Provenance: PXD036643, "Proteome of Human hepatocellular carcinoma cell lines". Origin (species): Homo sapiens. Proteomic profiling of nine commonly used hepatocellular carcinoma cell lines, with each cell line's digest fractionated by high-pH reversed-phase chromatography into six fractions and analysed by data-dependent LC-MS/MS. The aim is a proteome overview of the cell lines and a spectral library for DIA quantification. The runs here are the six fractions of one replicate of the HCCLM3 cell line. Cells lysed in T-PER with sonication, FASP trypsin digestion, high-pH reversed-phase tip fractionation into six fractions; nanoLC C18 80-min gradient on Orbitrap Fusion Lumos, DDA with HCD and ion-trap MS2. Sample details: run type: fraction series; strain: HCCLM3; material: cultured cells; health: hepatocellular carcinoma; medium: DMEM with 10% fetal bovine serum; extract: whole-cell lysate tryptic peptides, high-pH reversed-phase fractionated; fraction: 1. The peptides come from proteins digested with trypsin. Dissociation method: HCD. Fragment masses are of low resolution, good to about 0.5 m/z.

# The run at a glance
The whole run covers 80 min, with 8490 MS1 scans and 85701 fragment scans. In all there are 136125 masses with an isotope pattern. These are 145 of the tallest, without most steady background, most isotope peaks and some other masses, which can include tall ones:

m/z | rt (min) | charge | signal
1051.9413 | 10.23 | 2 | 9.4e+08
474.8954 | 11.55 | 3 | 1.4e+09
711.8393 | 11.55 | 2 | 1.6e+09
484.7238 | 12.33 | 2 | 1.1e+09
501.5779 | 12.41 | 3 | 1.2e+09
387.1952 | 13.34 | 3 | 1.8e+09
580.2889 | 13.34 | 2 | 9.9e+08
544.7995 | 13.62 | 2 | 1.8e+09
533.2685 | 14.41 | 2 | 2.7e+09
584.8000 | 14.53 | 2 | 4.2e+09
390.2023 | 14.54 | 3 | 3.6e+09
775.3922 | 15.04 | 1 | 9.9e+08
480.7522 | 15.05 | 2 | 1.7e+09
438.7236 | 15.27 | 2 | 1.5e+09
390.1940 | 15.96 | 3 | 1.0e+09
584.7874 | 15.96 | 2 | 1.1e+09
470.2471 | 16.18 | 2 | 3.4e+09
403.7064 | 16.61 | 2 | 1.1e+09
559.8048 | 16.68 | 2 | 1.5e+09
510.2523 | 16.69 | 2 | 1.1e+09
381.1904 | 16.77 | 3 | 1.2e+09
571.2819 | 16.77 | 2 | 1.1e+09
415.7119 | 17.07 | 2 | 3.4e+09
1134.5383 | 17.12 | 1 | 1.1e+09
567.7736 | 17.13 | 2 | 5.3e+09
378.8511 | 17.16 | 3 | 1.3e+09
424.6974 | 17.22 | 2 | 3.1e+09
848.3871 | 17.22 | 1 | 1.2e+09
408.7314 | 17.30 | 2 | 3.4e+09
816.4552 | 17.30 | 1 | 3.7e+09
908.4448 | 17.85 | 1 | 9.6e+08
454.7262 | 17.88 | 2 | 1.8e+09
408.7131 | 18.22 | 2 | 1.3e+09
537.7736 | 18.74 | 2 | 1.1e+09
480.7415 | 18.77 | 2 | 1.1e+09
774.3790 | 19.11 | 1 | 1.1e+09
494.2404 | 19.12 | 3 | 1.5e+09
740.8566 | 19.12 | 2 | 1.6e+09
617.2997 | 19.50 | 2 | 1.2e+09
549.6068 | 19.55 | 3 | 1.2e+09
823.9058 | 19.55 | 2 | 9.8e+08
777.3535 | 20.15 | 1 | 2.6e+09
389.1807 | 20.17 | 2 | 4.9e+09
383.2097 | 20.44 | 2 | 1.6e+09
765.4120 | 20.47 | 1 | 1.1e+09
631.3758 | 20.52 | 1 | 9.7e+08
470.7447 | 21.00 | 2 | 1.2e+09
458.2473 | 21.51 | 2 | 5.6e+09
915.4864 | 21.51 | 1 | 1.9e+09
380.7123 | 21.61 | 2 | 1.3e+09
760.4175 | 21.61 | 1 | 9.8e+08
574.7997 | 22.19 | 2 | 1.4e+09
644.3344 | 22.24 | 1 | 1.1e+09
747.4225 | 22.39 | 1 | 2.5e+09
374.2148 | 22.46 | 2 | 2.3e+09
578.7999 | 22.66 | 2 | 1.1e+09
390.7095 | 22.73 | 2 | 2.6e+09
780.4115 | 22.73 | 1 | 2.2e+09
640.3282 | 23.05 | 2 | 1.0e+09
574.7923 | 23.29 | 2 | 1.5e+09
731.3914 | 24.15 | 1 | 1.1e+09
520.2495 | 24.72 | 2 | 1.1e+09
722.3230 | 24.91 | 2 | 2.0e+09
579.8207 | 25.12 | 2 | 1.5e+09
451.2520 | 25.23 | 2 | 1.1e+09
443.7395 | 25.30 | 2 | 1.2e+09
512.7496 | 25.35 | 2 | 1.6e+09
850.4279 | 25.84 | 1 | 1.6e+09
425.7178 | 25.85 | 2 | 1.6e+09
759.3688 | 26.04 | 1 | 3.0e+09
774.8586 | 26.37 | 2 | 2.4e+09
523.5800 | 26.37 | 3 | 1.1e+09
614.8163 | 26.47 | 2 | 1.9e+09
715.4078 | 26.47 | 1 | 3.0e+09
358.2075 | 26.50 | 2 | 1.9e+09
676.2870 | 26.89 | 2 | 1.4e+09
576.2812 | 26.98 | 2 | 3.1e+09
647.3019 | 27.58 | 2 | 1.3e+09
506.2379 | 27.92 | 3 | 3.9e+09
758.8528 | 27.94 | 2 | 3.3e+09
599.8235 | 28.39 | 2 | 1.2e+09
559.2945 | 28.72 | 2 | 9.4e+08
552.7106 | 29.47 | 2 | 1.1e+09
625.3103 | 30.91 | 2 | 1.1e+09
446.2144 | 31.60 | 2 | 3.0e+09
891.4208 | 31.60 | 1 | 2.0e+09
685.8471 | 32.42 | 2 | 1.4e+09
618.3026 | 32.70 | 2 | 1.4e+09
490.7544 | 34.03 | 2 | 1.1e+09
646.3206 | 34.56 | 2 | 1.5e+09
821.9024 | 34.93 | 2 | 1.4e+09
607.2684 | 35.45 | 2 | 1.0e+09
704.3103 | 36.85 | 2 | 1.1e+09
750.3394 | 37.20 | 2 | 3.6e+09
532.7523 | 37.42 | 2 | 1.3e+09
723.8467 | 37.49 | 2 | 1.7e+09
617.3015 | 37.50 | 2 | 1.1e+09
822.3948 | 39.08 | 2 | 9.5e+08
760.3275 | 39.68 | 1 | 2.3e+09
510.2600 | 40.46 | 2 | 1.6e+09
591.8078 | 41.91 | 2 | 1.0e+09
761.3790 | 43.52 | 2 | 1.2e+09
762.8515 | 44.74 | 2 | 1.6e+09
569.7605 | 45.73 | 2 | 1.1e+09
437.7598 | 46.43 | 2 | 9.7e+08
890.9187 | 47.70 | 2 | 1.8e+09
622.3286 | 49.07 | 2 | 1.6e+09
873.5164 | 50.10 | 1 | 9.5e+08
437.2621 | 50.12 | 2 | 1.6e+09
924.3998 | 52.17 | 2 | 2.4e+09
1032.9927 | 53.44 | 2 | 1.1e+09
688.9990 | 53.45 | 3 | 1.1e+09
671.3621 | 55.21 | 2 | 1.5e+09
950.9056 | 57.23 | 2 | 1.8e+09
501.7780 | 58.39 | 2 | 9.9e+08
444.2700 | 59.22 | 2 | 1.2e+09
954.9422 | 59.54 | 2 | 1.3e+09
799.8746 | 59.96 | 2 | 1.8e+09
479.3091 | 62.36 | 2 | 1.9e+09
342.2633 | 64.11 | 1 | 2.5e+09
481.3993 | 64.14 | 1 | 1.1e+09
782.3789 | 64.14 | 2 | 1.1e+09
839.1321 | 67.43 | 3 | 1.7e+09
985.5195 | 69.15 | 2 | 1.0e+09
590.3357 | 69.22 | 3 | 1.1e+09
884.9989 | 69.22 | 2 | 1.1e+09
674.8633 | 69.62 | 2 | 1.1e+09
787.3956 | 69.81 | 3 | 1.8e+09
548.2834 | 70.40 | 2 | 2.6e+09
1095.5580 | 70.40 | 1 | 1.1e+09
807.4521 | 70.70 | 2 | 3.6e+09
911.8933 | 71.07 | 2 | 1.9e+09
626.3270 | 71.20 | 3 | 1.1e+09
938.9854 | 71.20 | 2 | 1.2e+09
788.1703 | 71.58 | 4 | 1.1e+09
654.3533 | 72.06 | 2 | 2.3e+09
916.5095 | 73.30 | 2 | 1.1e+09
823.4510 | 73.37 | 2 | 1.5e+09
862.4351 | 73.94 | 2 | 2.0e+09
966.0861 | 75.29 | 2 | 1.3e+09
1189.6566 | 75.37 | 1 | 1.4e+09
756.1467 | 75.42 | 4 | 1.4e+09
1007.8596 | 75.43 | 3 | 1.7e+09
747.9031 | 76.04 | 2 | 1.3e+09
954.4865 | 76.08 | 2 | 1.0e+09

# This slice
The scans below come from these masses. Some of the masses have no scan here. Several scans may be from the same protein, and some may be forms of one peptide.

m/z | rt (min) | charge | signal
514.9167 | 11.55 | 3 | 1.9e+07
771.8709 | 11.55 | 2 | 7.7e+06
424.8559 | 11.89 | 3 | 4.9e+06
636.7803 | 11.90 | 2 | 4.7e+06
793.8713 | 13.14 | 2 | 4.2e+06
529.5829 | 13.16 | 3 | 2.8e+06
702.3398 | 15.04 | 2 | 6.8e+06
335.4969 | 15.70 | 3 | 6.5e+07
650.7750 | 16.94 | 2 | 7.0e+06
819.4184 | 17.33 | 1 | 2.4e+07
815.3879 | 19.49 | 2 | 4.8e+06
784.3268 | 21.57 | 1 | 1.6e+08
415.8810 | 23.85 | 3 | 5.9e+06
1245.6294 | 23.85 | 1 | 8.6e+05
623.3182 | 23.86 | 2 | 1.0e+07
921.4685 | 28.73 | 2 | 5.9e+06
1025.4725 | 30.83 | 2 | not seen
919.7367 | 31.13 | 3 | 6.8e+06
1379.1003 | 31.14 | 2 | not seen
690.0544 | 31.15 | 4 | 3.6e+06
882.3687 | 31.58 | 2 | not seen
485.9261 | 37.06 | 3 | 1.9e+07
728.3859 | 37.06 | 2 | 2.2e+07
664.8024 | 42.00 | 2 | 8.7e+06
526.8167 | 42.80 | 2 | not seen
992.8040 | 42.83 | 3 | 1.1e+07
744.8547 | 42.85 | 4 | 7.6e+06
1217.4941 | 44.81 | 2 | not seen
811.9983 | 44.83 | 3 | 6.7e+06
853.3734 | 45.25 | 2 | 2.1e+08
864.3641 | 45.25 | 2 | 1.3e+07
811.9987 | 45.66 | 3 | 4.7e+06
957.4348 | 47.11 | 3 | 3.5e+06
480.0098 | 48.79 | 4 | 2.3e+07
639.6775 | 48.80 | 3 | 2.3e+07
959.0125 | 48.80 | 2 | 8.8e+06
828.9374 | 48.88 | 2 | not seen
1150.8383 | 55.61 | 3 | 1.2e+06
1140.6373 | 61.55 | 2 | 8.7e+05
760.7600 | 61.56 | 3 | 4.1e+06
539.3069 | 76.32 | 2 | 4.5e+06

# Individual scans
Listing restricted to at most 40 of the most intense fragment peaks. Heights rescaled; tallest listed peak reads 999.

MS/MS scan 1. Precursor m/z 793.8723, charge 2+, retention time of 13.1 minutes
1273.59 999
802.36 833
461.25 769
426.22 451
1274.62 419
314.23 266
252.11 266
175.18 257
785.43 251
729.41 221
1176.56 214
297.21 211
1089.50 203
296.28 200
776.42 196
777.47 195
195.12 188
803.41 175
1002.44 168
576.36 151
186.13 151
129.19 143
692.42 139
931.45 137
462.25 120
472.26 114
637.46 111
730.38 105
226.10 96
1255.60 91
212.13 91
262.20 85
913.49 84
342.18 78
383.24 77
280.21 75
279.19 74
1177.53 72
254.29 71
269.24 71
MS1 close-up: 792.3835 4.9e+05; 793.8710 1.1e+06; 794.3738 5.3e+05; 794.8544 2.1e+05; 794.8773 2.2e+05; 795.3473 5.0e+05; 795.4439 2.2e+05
Ion assignments: y1 +R (175.18); y2 +S (262.20); y5 +AAG (461.25); y6 +D (576.36); y8 +PE (802.36); y9 +E (931.45); y10 +A (1002.44); y11 +S (1089.50); y12 +S (1176.56); y13 +P (1273.59); y13++ (637.46); b2 +KG (186.13); b3 +Q (314.23); y9-H2O (913.49); y13-H2O (1255.60); y14-H2O++ (692.42); b3-H2O (296.28); b3-NH3 (297.21); a4 (383.24); y5 13C (462.25); y8 13C (803.41); y12 13C (1177.53); y13 13C (1274.62)
Peptide matches:
- KGQPSSAEPEDAAGSR (very high)

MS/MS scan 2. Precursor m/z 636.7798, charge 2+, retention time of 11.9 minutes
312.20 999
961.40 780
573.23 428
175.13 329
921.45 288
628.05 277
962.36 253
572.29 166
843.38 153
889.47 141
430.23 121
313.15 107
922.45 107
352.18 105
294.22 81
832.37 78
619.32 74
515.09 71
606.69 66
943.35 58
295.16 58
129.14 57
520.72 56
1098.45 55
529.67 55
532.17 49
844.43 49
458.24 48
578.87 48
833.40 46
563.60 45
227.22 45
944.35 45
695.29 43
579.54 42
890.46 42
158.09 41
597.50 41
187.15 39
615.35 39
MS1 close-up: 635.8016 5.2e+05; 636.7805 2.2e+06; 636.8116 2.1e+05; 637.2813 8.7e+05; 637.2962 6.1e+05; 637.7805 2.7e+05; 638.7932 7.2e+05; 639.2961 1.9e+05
Ion assignments: y1 +R (175.13); y2 +H (312.20); y5 +MGD (615.35); y7 +PM (843.38); y10++ +GSR (572.29); b2 +EG (187.15); b4 +SR (430.23); b9 (961.40); b10 +H (1098.45); y1-NH3 (158.09); y2-H2O (294.22); b9-H2O (943.35); parent-H2O++ (628.05); y7 13C (844.43); b9 13C (962.36)
Peptide matches:
- EGSRPMMGDHR (very high)

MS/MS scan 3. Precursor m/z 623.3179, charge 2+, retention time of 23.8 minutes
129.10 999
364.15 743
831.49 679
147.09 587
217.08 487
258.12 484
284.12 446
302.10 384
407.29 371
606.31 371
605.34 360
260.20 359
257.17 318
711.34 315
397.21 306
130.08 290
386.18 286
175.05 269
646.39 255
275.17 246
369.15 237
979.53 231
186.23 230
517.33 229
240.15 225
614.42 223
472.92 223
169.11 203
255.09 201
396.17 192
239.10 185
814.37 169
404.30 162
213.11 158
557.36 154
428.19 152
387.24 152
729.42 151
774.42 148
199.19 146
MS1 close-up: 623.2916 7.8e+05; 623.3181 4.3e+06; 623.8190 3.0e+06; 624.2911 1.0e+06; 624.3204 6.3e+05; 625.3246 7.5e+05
Ion assignments: y1 +K (147.09); y2 +Q (275.17); y3 +E (404.30); y4 +I (517.33); y5 +E (646.39); y6 +K (774.42); y7 +G (831.49); y8++ +L (472.92); b3 +EGD (302.10); b7 (729.42); y1-H2O (129.10); y2-H2O (257.17); y2-NH3 (258.12); y3-H2O (386.18); b2-H2O (169.11); b3-H2O (284.12); b4-H2O (397.21); b7-H2O (711.34); y7-NH3 or a8 (814.37); parent-H2O++ (614.42)
Peptide matches:
- EGDLGKEIEQK (very high)

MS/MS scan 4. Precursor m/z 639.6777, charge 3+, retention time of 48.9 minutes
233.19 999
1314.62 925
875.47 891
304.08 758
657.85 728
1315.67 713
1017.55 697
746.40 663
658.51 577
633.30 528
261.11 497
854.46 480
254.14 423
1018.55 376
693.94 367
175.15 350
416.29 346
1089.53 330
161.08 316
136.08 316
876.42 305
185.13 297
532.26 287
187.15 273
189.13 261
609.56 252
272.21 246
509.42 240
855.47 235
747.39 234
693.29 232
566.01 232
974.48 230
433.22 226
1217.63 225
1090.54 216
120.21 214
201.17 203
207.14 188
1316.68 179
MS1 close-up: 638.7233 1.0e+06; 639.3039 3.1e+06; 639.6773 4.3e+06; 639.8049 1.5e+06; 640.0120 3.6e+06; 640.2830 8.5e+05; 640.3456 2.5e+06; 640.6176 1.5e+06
Ion assignments: y1 +R (175.15); y3 +IK (416.29); y7 (854.46); y8 +Y (1017.55); y8++ (509.42); y9++ +I (566.01); y10 +S (1217.63); y10++ (609.56); y11 +P (1314.62); y11++ (657.85); y12++ +A (693.29); b2 +IF (261.11); b5 +ASI (532.26); a2 (233.19); a3 (304.08); y11-H2O+++ or y11-NH3+++ (433.22); Imm-F (120.21); Imm-Y (136.08); y7 13C (855.47); y8 13C (1018.55); y11 13C (1315.67)
Peptide matches:
- IFASIAPSIYGHEDIKR (very high)

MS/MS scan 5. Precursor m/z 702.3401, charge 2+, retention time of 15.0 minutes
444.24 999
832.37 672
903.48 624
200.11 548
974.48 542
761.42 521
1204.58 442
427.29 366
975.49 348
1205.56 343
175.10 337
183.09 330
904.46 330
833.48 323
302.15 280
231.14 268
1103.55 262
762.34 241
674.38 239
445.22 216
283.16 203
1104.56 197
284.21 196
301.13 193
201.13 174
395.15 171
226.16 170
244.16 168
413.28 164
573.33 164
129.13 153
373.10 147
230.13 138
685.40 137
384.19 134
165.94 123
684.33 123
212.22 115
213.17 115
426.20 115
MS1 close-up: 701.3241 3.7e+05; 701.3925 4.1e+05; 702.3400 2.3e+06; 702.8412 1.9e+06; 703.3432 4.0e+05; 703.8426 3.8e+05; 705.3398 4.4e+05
Ion assignments: y1 +R (175.10); y4 +PAT (444.24); y5 +E (573.33); y6 +T (674.38); y7 +S (761.42); y8 +A (832.37); y9 +A (903.48); y10 +A (974.48); y11 +E (1103.55); y12 +T (1204.58); b2 +AQ (200.11); b3 +T (301.13); y4-H2O (426.20); b2-NH3 (183.09); b3-H2O (283.16); b4-NH3 (413.28); y4 13C (445.22); y7 13C (762.34); y8 13C (833.48); y9 13C (904.46); y10 13C (975.49); y11 13C (1104.56); y12 13C (1205.56)
Peptide matches:
- AQTEAAASTEPATR (very high)

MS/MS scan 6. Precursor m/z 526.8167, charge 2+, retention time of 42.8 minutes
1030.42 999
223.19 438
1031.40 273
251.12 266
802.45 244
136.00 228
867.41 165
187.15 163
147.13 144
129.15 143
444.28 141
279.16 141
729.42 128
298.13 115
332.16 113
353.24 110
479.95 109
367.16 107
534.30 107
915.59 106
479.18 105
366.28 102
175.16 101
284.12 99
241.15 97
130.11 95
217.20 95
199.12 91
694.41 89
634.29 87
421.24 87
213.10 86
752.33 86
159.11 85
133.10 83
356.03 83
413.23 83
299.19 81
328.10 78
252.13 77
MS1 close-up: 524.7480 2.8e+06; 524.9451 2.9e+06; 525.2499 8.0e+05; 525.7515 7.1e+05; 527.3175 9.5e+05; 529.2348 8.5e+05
Ion assignments: y1 +K (147.13); y7 (802.45); y8 +I (915.59); b2 +HI (251.12); b4 +VA (421.24); b5 +L (534.30); b6 +C(+57.02) (694.41); y1-H2O (129.15); b3-H2O (332.16); a2 (223.19)
Peptide matches:
- HIVALC(+57.02)VLK (very high)

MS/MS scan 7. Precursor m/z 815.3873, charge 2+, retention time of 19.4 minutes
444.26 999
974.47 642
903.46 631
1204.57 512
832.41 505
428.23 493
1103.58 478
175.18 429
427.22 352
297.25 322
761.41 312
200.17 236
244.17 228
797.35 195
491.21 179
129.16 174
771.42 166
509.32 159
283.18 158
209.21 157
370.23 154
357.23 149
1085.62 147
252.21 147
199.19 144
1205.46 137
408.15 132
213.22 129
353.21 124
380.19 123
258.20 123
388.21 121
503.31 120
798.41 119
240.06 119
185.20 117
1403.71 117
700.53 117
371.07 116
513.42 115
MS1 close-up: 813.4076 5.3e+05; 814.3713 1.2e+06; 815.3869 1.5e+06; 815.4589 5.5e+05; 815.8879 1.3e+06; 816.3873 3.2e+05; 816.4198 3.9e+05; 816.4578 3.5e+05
Against scan 5, this peptide measures about 226.09 Da heavier. Recurring here: that scan's y1, y4, y7, y8, y9, y10, y11 and y12.
Ion assignments: y1 +R (175.18); y4 +PAT (444.26); y7 +STE (761.41); y8 +A (832.41); y9 +A (903.46); y10 +A (974.47); y11 +E (1103.58); y12 +T (1204.57); y14 +AQ (1403.71); b8 (798.41); y2-H2O (258.20); y4-NH3 (427.22); y11-H2O (1085.62); b2-H2O (209.21); b4-H2O (408.15); b5-H2O (509.32); a2 (199.19); y12 13C (1205.46)
Peptide matches:
- EPAQTEAAASTEPATR (very high)

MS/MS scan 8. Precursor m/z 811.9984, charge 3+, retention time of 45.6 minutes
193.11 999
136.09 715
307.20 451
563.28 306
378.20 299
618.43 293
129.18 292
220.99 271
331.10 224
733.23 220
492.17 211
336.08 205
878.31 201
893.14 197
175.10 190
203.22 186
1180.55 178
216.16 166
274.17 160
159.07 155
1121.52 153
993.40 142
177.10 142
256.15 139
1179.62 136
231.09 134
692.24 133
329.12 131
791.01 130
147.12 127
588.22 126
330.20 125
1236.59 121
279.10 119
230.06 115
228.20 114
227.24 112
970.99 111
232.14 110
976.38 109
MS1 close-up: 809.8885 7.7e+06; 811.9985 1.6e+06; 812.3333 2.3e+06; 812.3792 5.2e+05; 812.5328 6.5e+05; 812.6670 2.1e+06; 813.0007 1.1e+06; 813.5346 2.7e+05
Ion assignments: y1 +K (147.12); y2 +C(+57.02) (307.20); y3 +A (378.20); y4 +N (492.17); y5 +A (563.28); y6 +E (692.24); y7 +W (878.31); y8 +D (993.40); y9 +K (1121.52); y10 +D (1236.59); y13++ +GGN(+0.98) (733.23); y14++ +D (791.01); y16++ +GF (893.14); y18++ +GV (970.99); b2 +GY (220.99); b3 +D (336.08); y1-H2O (129.18); y8-NH3 (976.38); a2 (193.11); Imm-Y (136.09); Imm-W (159.07)
Peptide matches:
- GYDSAGVGFDGGN(+0.98)DKDWEANAC(+57.02)K (high)

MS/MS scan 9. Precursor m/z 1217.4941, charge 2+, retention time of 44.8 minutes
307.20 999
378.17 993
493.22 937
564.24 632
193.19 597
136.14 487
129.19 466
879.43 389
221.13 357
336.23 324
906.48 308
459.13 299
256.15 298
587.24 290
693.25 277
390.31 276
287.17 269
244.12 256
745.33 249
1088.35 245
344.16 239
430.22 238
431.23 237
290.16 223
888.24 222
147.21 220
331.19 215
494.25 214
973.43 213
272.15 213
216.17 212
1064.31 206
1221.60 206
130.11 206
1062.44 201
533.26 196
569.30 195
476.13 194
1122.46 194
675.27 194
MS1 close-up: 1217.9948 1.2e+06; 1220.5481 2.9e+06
The same neutral mass as scan 8, at another charge. A modification may sit on another residue here, which would move the fragments between the two sites. Recurring here: that scan's b2, b3, y1, y2 and y3.
Ion assignments: y1 +K (147.21); y2 +C(+57.02) (307.20); y3 +A (378.17); y4 +N(+0.98) (493.22); y5 +A (564.24); y6 +E (693.25); y7 +W (879.43); y9 +KD (1122.46); b2 +GY (221.13); b3 +D (336.23); b5 +SA (494.25); y1-H2O (129.19); y2-NH3 (290.16); y6-H2O (675.27); b6-H2O (533.26); a2 (193.19); b5-H2O or y4-NH3 (476.13); Imm-Y (136.14)
Peptide matches:
- GYDSAGVGFDGGNDKDWEAN(+0.98)AC(+57.02)K (very high)

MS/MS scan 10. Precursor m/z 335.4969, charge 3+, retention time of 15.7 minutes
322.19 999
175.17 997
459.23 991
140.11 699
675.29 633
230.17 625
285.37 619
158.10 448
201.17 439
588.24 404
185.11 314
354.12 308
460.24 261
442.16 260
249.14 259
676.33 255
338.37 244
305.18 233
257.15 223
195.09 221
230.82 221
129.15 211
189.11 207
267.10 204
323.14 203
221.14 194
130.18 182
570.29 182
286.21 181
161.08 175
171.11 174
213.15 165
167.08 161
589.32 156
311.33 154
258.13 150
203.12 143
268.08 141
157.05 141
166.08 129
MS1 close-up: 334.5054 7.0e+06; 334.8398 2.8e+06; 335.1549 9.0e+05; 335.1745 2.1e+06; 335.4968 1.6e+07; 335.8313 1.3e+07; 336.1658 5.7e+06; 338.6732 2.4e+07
Ion assignments: y1 +R (175.17); y2 +F (322.19); y3 +H (459.23); y3++ (230.17); y4 +E (588.24); y5 +S (675.29); y5++ (338.37); y1-H2O (157.05); y1-NH3 (158.10); y2-NH3 (305.18); y3-NH3 (442.16); y4-H2O (570.29); a2 (201.17); y3 13C (460.24); y4 13C (589.32); y5 13C (676.33)
Peptide matches:
- VETSEHFR (moderate)
- ETVESHFR (very low)

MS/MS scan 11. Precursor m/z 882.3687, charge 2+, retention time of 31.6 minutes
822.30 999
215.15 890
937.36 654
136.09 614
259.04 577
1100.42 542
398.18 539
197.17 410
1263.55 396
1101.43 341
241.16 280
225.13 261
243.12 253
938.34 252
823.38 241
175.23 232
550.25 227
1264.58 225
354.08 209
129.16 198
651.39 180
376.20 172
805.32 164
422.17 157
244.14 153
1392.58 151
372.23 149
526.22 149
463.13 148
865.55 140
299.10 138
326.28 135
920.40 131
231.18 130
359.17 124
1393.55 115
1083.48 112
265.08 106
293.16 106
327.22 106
Ion assignments: y1 +R (175.23); y3 +NS (376.20); y4 +S (463.13); y5 +S (550.25); y6 +T (651.39); y8 +GN (822.30); y9 +D (937.36); y10 +Y (1100.42); y11 +Y (1263.55); y12 +E (1392.58); b2 +EI (243.12); b3 +E (372.23); y3-NH3 (359.17); y8-NH3 (805.32); y9-NH3 (920.40); y10-NH3 (1083.48); b2-H2O (225.13); b3-H2O (354.08); a2 (215.15); Imm-Y (136.09); y8 13C (823.38); y9 13C (938.34); y10 13C (1101.43); y11 13C (1264.58); y12 13C (1393.55)
Peptide matches:
- EIEEYYDGNTSSNSR (very high)

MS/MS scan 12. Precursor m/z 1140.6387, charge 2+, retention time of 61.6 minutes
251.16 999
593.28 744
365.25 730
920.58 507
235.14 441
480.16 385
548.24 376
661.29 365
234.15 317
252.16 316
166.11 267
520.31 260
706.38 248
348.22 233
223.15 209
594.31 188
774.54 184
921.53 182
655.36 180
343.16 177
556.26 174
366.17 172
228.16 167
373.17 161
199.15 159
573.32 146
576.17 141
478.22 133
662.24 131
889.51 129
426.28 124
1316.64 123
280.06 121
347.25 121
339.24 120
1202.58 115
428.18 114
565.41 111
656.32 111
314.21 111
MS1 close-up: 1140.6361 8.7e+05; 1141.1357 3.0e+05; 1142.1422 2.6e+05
Ion assignments: y3 +LLK (373.17); y5 +EA (573.32); y8 +PHI (920.58); b2 +IH (251.16); b3 +N (365.25); b4 +I (478.22); b5 +D (593.28); b6 +I (706.38); y4-H2O (426.28); y5-NH3 (556.26); b3-H2O (347.25); b3-NH3 (348.22); b5-NH3 (576.17); a2 (223.15); y10-H2O++ or a5 (565.41); b3 13C (366.17); b5 13C (594.31); y8 13C (921.53)
Peptide matches:
- IHNIDIPTTQQVPHIEALLK (high)

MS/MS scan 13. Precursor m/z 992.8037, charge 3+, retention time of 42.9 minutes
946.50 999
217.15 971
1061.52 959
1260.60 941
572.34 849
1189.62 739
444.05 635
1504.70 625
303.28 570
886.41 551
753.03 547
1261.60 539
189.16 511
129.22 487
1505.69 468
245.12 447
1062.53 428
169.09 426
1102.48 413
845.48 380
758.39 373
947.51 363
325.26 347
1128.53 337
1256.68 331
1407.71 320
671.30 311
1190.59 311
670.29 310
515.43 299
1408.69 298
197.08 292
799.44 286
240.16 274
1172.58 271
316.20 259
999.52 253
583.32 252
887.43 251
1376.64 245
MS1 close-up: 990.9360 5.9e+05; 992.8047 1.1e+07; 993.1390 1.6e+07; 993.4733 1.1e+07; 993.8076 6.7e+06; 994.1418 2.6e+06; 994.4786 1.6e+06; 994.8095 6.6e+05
Ion assignments: y2 +RK (303.28); y4 +PD (515.43); y5 +G (572.34); y6 +V (671.30); y7 +S (758.39); y8 +S (845.48); y9 +T (946.50); y10 +D (1061.52); y11 +Q (1189.62); y12 +A (1260.60); y13 +F (1407.71); y14 +P (1504.70); y14++ (753.03); b2 +SE (217.15); b6 (670.29); b7 +E (799.44); b8 +S (886.41); b8++ (444.05); b10 +SE (1102.48); y11-NH3 (1172.58); a2 (189.16); b8 13C (887.43); y9 13C (947.51); y10 13C (1062.53); y11 13C (1190.59); y12 13C (1261.60); y13 13C (1408.69); y14 13C (1505.69)
Peptide matches:
- SEPVKEESSELEQPFAQDTSSVGPDRK (very high)

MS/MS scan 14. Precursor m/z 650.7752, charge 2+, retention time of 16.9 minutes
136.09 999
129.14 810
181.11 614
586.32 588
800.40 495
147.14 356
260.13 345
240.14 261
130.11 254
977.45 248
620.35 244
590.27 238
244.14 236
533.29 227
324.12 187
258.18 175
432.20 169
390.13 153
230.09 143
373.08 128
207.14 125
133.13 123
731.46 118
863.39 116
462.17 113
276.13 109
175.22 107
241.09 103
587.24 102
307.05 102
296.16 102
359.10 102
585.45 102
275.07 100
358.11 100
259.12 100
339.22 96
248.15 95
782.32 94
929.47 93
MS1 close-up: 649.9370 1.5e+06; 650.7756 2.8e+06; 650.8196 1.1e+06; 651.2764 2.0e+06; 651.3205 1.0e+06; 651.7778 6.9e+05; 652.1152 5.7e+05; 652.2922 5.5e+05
Ion assignments: y1 +K (147.14); y2 +I (260.13); y4 +GD (432.20); y5 +T (533.29); y6 +S (620.35); y8 +DQ (863.39); y9 +N (977.45); b2 +YC(+57.02) (324.12); y1-H2O (129.14); y3-NH3 (358.11); a2 (296.16)
Peptide matches:
- YC(+57.02)NDQSTGDIK (very high)

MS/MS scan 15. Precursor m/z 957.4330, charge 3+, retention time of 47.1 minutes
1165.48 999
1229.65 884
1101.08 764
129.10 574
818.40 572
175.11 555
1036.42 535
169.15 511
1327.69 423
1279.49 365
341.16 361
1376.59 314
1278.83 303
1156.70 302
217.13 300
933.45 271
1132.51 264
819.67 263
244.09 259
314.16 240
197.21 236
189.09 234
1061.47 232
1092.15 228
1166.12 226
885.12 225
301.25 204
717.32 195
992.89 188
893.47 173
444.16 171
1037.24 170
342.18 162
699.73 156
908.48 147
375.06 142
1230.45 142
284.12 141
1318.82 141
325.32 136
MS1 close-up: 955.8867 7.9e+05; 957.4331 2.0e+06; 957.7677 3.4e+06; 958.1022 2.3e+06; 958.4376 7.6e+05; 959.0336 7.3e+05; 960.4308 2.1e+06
Ion assignments: y1 +R (175.11); y4 +GPD (444.16); y7 +SSV (717.32); y8 +T (818.40); y9 +D (933.45); y10 +Q (1061.47); y11 +A (1132.51); y12 +F (1279.49); y13 +P (1376.59); y16++ +LE(+21.98)Q (885.12); y18++ +SE (992.89); y19++ +S (1036.42); y20++ +E (1101.08); y21++ +E (1165.48); y22++ +K (1229.65); y23++ +V (1278.83); y24++ +P (1327.69); b2 +SE (217.13); b3 +P (314.16); y20-H2O++ (1092.15); y24-H2O++ (1318.82); a2 (189.09)
Peptide matches:
- SEPVKEESSELEQPFAQDTSSVGPDR, carrying a sodium ion in place of a proton (+21.982 Da) at an undetermined site (high)

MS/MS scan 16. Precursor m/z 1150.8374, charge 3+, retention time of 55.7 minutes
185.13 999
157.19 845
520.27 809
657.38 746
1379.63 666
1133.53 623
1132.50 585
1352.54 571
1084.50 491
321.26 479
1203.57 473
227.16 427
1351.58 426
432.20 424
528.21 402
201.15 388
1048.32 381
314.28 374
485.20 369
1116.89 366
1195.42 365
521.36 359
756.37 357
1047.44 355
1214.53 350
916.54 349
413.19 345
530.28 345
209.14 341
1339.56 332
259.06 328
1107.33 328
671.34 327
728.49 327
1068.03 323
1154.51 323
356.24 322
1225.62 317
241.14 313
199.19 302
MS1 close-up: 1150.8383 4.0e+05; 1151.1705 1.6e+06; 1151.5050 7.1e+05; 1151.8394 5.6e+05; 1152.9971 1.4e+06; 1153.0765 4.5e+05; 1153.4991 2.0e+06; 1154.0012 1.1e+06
Ion assignments: y3 +SSK (321.26); y5 +AQ (520.27); y6 +H (657.38); y7 +A (728.49); y9 +ST (916.54); y11 +SE (1132.50); y12 +A (1203.57); b2 +LA (185.13); b3 +E (314.28); b9 (1084.50); b12 +SAH (1379.63); b19++ (1068.03); a2 (157.19); y5 13C (521.36)
Peptide matches:
- LAEEEDLFDSAHPEEGDLDLASESTAHAQSSK with a sodium ion in place of a proton (+21.982 Da); the site is not settled (low)

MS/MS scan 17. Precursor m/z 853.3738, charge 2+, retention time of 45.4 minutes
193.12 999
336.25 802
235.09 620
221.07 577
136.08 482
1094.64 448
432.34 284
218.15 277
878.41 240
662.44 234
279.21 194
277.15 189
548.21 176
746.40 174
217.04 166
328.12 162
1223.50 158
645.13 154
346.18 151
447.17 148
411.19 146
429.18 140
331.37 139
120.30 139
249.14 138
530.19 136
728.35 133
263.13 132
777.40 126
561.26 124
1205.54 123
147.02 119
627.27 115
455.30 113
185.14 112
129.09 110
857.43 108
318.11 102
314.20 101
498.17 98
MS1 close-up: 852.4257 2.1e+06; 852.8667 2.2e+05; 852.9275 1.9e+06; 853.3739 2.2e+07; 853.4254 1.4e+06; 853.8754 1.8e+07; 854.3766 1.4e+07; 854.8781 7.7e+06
Ion assignments: y1 +K (147.02); y2 +A (218.15); y3 +I (331.37); y4 +T (432.34); y5 +E (561.26); y6 +T (662.44); y7 +D (777.40); y8 +T (878.41); y10 +SE (1094.64); y10++ (548.21); y11 +E (1223.50); b2 +GY (221.07); b3 +D (336.25); y1-H2O (129.09); y3-NH3 (314.20); y11-H2O (1205.54); b3-H2O (318.11); a2 (193.12); a4 (455.30); Imm-F (120.30); Imm-Y (136.08)
Peptide matches:
- GYDFESETDTETIAK (very high)

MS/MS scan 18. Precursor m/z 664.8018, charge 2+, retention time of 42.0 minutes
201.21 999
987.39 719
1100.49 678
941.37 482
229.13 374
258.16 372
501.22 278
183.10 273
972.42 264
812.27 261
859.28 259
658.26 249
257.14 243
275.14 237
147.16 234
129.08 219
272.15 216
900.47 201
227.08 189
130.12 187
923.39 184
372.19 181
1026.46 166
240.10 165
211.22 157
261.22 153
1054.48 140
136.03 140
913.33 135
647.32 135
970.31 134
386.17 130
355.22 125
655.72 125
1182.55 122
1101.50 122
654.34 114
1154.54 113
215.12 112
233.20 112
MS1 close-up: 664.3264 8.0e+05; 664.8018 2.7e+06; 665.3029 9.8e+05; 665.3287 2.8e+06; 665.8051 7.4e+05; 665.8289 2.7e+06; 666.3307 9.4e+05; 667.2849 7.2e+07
Ion assignments: y1 +K (147.16); y2 +Q (275.14); y5 +DE(+21.98)I (654.34); y7 +MD (900.47); y8 +S (987.39); y9 +L (1100.49); b2 +EV (229.13); b8 (941.37); b9 +I (1054.48); b10 +Q (1182.55); y1-H2O (129.08); y2-H2O (257.14); y2-NH3 (258.16); y8-NH3 (970.31); b2-H2O (211.22); b8-H2O (923.39); a2 (201.21); a6 (647.32); a8 (913.33); a9 (1026.46); a10 (1154.54); parent-H2O++ (655.72); y9 13C (1101.50)
Peptide matches:
- EVLSMDDEIQK with a sodium ion in place of a proton (+21.982 Da); the site is not settled (high)

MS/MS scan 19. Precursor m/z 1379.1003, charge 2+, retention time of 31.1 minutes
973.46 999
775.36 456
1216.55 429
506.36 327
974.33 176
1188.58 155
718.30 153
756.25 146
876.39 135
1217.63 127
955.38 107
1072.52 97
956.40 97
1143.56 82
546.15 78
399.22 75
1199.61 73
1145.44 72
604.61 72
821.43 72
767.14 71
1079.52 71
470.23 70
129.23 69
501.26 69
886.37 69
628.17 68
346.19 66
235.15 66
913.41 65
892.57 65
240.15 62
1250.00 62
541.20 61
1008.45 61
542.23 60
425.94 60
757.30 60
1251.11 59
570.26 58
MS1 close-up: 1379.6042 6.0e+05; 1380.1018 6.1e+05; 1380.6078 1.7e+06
Ion assignments: y3 +QAK (346.19); y4 +C(+57.02) (506.36); y6 +PD (718.30); y7 +G (775.36); y8 +T (876.39); y9 +P (973.46); y10 +V (1072.52); y11 +A (1143.56); b5 (546.15); b9 (1008.45); b10 +A (1079.52); b11 +H (1216.55); y1-H2O (129.23); y9-H2O (955.38); b11-NH3 (1199.61); a11 (1188.58); y9 13C (974.33); b11 13C (1217.63)
Peptide matches:
- SSEKNEDFAAHPGEDAVPTGPDC(+57.02)QAK (high)

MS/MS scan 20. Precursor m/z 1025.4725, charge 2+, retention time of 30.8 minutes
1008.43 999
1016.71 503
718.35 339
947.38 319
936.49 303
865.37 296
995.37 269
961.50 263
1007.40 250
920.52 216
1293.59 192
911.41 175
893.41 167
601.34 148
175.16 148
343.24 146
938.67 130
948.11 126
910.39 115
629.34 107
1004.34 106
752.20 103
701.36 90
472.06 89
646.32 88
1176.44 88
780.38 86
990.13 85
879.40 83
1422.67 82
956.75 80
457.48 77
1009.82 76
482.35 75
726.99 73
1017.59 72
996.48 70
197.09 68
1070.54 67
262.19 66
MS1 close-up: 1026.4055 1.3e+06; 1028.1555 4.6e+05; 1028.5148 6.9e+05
Ion assignments: y1 +R (175.16); y3 +PA (343.24); y16++ (947.38); b6 (718.35); b8 +SD (920.52); b11 +EED (1293.59); b12 +E (1422.67); y4-NH3 (482.35); b2-NH3 (197.09); b6-NH3 (701.36); b16++ or y16-H2O++ (938.67); parent-H2O++ (1016.71)
Peptide matches:
- RGLLYDSDEEDEERPAR (high)

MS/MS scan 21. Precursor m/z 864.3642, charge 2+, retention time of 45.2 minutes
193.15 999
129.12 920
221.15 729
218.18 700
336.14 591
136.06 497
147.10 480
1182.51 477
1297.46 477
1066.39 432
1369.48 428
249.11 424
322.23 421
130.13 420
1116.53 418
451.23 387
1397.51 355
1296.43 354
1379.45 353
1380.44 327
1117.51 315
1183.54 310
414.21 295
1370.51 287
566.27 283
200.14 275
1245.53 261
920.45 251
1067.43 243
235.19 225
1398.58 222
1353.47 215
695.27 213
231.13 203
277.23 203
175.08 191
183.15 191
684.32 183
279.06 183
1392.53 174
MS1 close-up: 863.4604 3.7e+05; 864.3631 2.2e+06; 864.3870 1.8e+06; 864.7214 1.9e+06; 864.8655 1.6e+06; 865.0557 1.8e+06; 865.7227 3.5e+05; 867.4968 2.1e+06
Against scan 17, this peptide measures about 21.98 Da heavier. Shared peaks include that scan's b2, b3, y1 and y2. Moved by the same mass: that scan's y10 to 1116.53, y11 to 1245.53.
Ion assignments: y1 +K (147.10); y2 +A (218.18); y10 (1116.53); y11 +E (1245.53); y12 +F (1392.53); b2 +GY (221.15); b3 +D (336.14); b9 (1066.39); b11 +TE (1296.43); b12 +T (1397.51); y1-H2O (129.12); y2-H2O (200.14); y4-H2O (414.21); a2 (193.15); Imm-Y (136.06); b9 13C (1067.43); y10 13C (1117.51); b12 13C (1398.58)
Peptide matches:
- GYDFESETDTETIAK with a sodium ion in place of a proton (+21.982 Da) (unlocalised) (high)

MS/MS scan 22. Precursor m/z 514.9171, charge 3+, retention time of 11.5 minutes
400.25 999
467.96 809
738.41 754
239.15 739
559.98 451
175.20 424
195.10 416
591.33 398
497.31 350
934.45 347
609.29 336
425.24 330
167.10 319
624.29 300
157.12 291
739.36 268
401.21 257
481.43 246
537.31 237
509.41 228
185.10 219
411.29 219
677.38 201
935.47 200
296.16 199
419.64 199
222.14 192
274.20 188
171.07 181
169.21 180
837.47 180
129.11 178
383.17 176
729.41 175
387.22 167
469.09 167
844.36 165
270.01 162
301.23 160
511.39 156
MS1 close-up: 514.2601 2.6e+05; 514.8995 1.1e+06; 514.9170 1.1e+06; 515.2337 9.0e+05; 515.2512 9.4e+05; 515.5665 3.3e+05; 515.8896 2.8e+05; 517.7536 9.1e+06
Ion assignments: y1 +R (175.20); y3 +PQ (400.25); y4 +H (537.31); y5 +S (624.29); y6 +N (738.41); y7 +V (837.47); y7++ (419.64); y8 +P (934.45); y8++ (467.96); y9++ +S (511.39); y10++ +P (559.98); y13+++ +HGE (481.43); b2 +TH (239.15); b3 +G (296.16); b4 +E (425.24); b6 +PS (609.29); y1-H2O (157.12); y3-NH3 (383.17); b6-H2O (591.33); y3 13C (401.21); y6 13C (739.36); y8 13C (935.47)
Peptide matches:
- THGEPSPVNSHPQR (very high)

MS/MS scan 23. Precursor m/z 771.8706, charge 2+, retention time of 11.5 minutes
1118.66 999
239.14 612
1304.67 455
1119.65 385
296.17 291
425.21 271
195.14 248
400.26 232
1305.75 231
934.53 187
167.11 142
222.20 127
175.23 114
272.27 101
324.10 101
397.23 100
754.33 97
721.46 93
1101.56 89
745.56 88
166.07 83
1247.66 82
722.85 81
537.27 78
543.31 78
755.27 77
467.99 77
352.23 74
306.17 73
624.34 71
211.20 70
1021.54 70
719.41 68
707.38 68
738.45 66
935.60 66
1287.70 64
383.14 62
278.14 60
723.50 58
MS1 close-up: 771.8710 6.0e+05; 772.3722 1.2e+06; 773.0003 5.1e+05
Same neutral mass as scan 22, at another charge and at about the same time. Recurring here: that scan's b4, y1, y3, y4, y5, y6, y8 and y8++.
Ion assignments: y1 +R (175.23); y3 +PQ (400.26); y4 +H (537.27); y5 +S (624.34); y6 +N (738.45); y8 +PV (934.53); y8++ (467.99); y9 +S (1021.54); y10 +P (1118.66); y11 +E (1247.66); y12 +G (1304.67); b2 +TH (239.14); b3 +G (296.17); b4 +E (425.21); y3-NH3 (383.14); y10-NH3 (1101.56); y12-NH3 (1287.70); b3-H2O (278.14); a2 (211.20); a4 (397.23); y13++ or y6-NH3 (721.46); y8 13C (935.60); y10 13C (1119.65); y12 13C (1305.75)
Peptide matches:
- THGEPSPVNSHPQR (very high)

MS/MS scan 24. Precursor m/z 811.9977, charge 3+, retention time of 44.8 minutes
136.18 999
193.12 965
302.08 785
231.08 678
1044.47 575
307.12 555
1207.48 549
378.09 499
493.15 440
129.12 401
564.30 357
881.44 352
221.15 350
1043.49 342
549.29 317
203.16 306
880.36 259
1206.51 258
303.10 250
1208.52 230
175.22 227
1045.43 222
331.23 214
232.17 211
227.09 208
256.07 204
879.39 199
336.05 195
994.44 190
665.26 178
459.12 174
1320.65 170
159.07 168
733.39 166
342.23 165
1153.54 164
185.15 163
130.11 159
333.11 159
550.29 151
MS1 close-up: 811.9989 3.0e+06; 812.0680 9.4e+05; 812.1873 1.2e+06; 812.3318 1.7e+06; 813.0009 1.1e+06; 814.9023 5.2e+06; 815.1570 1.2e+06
The same precursor as scan 8. A modification may sit on another residue here, which would move the fragments between the two sites. The peaks in common include that scan's b2, b3, y2, y3 and y13++.
Ion assignments: y2 +C(+57.02)K (307.12); y3 +A (378.09); y4 +N(+0.98) (493.15); y5 +A (564.30); y7 +WE (879.39); y8 +D (994.44); y13++ (733.39); b2 +GY (221.15); b3 +D (336.05); y1-H2O (129.12); a2 (193.12); Imm-Y (136.18); Imm-W (159.07)
Peptide matches:
- GYDSAGVGFDGGNDKDWEAN(+0.98)AC(+57.02)K (high)

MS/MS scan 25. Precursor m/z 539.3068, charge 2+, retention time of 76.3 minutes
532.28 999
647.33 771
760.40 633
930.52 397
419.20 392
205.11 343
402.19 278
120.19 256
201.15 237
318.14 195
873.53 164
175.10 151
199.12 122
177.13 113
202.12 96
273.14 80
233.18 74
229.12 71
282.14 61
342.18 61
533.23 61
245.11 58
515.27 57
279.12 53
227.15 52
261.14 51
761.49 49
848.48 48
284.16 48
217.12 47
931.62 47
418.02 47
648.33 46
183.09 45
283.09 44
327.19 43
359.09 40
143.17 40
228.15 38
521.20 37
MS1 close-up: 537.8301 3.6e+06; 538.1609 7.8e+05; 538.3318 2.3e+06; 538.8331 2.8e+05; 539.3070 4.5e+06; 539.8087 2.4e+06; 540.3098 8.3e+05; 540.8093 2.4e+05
Ion assignments: y1 +R (175.10); y3 +PF (419.20); y4 +L (532.28); y5 +D (647.33); y6 +L (760.40); y7 +L (873.53); y8 +G (930.52); b2 +FG (205.11); b3 +L (318.14); y3-NH3 (402.19); y4-NH3 (515.27); a2 (177.13); y4 13C (533.23); y5 13C (648.33); y6 13C (761.49); y8 13C (931.62)
Peptide matches:
- FGLLDLPFR (very high)

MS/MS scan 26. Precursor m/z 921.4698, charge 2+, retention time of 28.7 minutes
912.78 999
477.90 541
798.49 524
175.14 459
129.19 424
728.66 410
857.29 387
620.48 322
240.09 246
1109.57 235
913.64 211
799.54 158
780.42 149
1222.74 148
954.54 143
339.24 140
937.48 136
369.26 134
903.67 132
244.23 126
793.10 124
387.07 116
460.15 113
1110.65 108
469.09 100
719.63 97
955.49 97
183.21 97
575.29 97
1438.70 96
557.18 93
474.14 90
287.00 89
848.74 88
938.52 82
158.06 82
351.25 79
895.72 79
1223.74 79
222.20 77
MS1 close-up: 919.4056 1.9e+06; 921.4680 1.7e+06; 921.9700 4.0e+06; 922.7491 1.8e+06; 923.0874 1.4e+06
Ion assignments: y1 +R (175.14); y4 +VGE (460.15); y7 +PLQ (798.49); y8 +R (954.54); y8++ (477.90); y11++ +LGD (620.48); y13++ +SE (728.66); y14++ +E (793.10); y15++ +K (857.29); b3 +EKE (387.07); b4 +S (474.14); y1-NH3 (158.06); y7-H2O (780.42); y8-NH3 (937.48); y10-NH3 (1109.57); y11-NH3 (1222.74); y13-NH3 (1438.70); b2-H2O (240.09); b3-H2O (369.26); a5 (575.29); parent-H2O++ (912.78); y7 13C (799.54); y8-NH3 13C (938.52); y8 13C (955.49); y10-NH3 13C (1110.65); y11-NH3 13C (1223.74)
Peptide matches:
- EKESELGDRPLQVGER (very high)

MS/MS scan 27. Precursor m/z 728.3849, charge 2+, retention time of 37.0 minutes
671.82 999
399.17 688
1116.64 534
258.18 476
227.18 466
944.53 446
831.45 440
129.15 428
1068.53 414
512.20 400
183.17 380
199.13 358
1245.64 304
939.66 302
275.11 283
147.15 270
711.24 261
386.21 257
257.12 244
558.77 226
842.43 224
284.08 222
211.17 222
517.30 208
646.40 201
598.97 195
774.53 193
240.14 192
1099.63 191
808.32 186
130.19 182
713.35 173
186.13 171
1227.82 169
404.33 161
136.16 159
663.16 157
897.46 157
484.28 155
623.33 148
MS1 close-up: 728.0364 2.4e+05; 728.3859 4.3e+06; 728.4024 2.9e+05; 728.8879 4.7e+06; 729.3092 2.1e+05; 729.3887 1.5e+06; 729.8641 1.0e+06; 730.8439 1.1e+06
Compared with scan 3, the neutral mass is about 210.13 Da heavier. The peaks in common include scan 3's y1, y2, y3, y4, y5, y6 and y7. Shifted by that mass: that scan's b3 to 512.20 (b5 here), b7 to 939.66 (b9 here).
Ion assignments: y1 +K (147.15); y2 +Q (275.11); y3 +E (404.33); y4 +I (517.30); y5 +E (646.40); y6 +K (774.53); y7 +G (831.45); y8 +L (944.53); y10 +GD (1116.64); y10++ (558.77); y11 +E (1245.64); y11++ (623.33); y12++ +P (671.82); b2 +LP (211.17); b5 +EGD (512.20); b9 (939.66); y1-H2O (129.15); y2-H2O (257.12); y2-NH3 (258.18); y3-H2O (386.21); y10-NH3 (1099.63); a2 (183.17); a5 (484.28)
Peptide matches:
- LPEGDLGKEIEQK (very high)

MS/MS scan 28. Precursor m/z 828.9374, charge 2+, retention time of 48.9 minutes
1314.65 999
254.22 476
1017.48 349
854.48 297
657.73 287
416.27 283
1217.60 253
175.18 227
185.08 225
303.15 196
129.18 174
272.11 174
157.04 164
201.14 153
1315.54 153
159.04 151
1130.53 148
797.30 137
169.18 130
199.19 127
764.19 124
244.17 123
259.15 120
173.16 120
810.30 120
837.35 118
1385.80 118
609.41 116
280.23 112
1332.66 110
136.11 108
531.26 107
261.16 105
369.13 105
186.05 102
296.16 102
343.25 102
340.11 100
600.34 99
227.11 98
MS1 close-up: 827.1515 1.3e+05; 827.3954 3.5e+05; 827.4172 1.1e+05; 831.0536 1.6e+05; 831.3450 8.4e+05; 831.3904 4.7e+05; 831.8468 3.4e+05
Against scan 4, this peptide measures about 260.15 Da lighter. The peaks in common include that scan's y1, y3, y7, y8, y10, y10++, y11 and y11++. Moved by the same mass: scan 4's b5 to 272.11 (b3 here).
Ion assignments: y1 +R (175.18); y2 +K (303.15); y3 +I (416.27); y4 +D (531.26); y6 +HE (797.30); y7 +G (854.48); y8 +Y (1017.48); y9 +I (1130.53); y10 +S (1217.60); y10++ (609.41); y11 +P (1314.65); y11++ (657.73); y12 +A (1385.80); b2 +AS (159.04); b3 +I (272.11); b4 +A (343.25); y1-H2O (157.04); y7-NH3 (837.35); y10-H2O++ (600.34); b3-H2O (254.22); a3 (244.17); Imm-Y (136.11); y11 13C (1315.54)
Peptide matches:
- ASIAPSIYGHEDIKR (very high)

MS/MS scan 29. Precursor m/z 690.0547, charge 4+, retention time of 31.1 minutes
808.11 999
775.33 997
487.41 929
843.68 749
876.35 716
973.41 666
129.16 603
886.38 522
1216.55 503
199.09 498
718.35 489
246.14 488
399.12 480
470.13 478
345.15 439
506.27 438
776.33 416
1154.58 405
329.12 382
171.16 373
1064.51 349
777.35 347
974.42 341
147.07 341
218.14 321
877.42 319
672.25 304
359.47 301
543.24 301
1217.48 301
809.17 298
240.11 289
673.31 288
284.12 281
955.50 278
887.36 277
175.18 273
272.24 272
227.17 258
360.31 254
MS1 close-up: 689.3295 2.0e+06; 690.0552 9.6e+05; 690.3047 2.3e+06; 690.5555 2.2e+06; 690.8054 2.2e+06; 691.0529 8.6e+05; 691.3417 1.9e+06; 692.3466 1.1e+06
The same neutral mass as scan 19, at another charge and at about the same time. Recurring here: scan 19's b11, y4, y6, y7, y8 and y9.
Ion assignments: y1 +K (147.07); y2 +A (218.14); y4 +C(+57.02)Q (506.27); y6 +PD (718.35); y7 +G (775.33); y8 +T (876.35); y9 +P (973.41); y9++ (487.41); b2 +SS (175.18); b11 (1216.55); b15++ (808.11); b16++ +A (843.68); y1-H2O (129.16); y9-H2O (955.50); y7 13C (776.33); y8 13C (877.42); y9 13C (974.42); b11 13C (1217.48)
Peptide matches:
- SSEKNEDFAAHPGEDAVPTGPDC(+57.02)QAK (high)

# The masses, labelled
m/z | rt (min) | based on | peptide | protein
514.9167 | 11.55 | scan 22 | THGEPSPVNSHPQR | GFPT1
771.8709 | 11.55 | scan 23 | THGEPSPVNSHPQR | GFPT1
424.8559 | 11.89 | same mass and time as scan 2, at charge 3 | EGSRPMMGDHR | SAFB2
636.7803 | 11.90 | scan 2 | EGSRPMMGDHR | SAFB2
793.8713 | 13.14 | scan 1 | KGQPSSAEPEDAAGSR | TNFAIP2
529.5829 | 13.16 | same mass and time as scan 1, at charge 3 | KGQPSSAEPEDAAGSR | TNFAIP2
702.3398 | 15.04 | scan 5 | AQTEAAASTEPATR | DDX51
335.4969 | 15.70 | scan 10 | VETSEHFR (uncertain) | TMPO, if the peptide is right
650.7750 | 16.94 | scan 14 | YC(+57.02)NDQSTGDIK | HPRT1
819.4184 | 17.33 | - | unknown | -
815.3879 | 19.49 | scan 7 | EPAQTEAAASTEPATR | DDX51
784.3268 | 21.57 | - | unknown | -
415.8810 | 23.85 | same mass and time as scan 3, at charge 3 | EGDLGKEIEQK | EIF5A (or a close relative)
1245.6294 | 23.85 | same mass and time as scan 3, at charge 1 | EGDLGKEIEQK | EIF5A (or a close relative)
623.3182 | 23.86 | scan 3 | EGDLGKEIEQK | EIF5A (or a close relative)
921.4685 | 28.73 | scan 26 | EKESELGDRPLQVGER | SMCHD1
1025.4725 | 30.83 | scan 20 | RGLLYDSDEEDEERPAR | MCM2
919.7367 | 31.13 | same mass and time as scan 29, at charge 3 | SSEKNEDFAAHPGEDAVPTGPDC(+57.02)QAK | AKAP12
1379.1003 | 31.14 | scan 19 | SSEKNEDFAAHPGEDAVPTGPDC(+57.02)QAK | AKAP12
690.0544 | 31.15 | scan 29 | SSEKNEDFAAHPGEDAVPTGPDC(+57.02)QAK | AKAP12
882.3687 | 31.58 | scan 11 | EIEEYYDGNTSSNSR | DDX50
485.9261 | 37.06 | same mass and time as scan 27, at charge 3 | LPEGDLGKEIEQK | EIF5A (or a close relative)
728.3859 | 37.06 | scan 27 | LPEGDLGKEIEQK | EIF5A (or a close relative)
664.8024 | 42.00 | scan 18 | EVLSMDDEIQK with a sodium ion in place of a proton (+21.982 Da) (unlocalised) | GFPT1
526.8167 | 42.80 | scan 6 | HIVALC(+57.02)VLK | HPRT1
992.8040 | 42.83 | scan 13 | SEPVKEESSELEQPFAQDTSSVGPDRK | SAFB2 (or a close relative)
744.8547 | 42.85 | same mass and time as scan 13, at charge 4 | SEPVKEESSELEQPFAQDTSSVGPDRK | SAFB2 (or a close relative)
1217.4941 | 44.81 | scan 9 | GYDSAGVGFDGGNDKDWEAN(+0.98)AC(+57.02)K | GFPT1
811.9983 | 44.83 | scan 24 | GYDSAGVGFDGGNDKDWEAN(+0.98)AC(+57.02)K | GFPT1
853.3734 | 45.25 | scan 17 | GYDFESETDTETIAK | GFPT1
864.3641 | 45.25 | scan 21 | GYDFESETDTETIAK, carrying a sodium ion in place of a proton (+21.982 Da) at an undetermined site | GFPT1
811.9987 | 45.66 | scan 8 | GYDSAGVGFDGGN(+0.98)DKDWEANAC(+57.02)K | GFPT1
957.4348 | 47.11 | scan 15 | SEPVKEESSELEQPFAQDTSSVGPDR + a sodium ion in place of a proton (+21.982 Da) (site open) | SAFB2 (or a close relative)
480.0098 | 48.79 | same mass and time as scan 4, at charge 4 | IFASIAPSIYGHEDIKR | MCM2
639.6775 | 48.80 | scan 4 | IFASIAPSIYGHEDIKR | MCM2
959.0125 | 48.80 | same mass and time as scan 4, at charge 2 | IFASIAPSIYGHEDIKR | MCM2
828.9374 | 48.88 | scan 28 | ASIAPSIYGHEDIKR | MCM2
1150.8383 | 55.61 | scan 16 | LAEEEDLFDSAHPEEGDLDLASESTAHAQSSK, carrying a sodium ion in place of a proton (+21.982 Da) at an undetermined site (only a guess) | SAFB2 (or a close relative), if the peptide is right
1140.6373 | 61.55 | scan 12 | IHNIDIPTTQQVPHIEALLK | SMCHD1
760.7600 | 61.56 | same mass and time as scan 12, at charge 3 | IHNIDIPTTQQVPHIEALLK | SMCHD1
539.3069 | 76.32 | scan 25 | FGLLDLPFR | SMCHD1

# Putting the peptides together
- Scans 2, 13 and 15: 3 peptides of Scaffold attachment factor B2 (SAFB2, Q14151). These scans cover residues 226-252 and 785-795 of its 953 residues. 2 of the peptides could also come from a close relative. Scan 16 may belong here too.
- Scans 3 and 27: 2 peptides of Eukaryotic translation initiation factor 5A-1 (EIF5A, P63241). These scans cover residues 114-126 of its 154 residues. Each could also come from a close relative.
- Scans 4, 20 and 28: 3 peptides of DNA replication licensing factor MCM2 (MCM2, P49736). These scans cover residues 133-149 and 477-493 of its 904 residues.
- Scans 5 and 7: 2 peptides of ATP-dependent RNA helicase DDX51 (DDX51, Q8N8A6). These scans cover residues 50-65 of its 666 residues.
- Scans 6 and 14: 2 peptides of Hypoxanthine-guanine phosphoribosyltransferase (HPRT1, P00492). These scans cover residues 61-69 and 105-115 of its 218 residues.
- Scans 8, 9, 17, 18, 21, 22, 23 and 24: 4 peptides of Glutamine--fructose-6-phosphate aminotransferase [isomerizing] 1 (GFPT1, Q06210). These scans cover residues 34-56, 98-111, 140-154 and 537-547 of its 699 residues.
- Scans 12, 25 and 26: 3 peptides of Structural maintenance of chromosomes flexible hinge domain-containing protein 1 (SMCHD1, A6NHR9). These scans cover residues 35-50, 828-836 and 1674-1693 of its 2005 residues.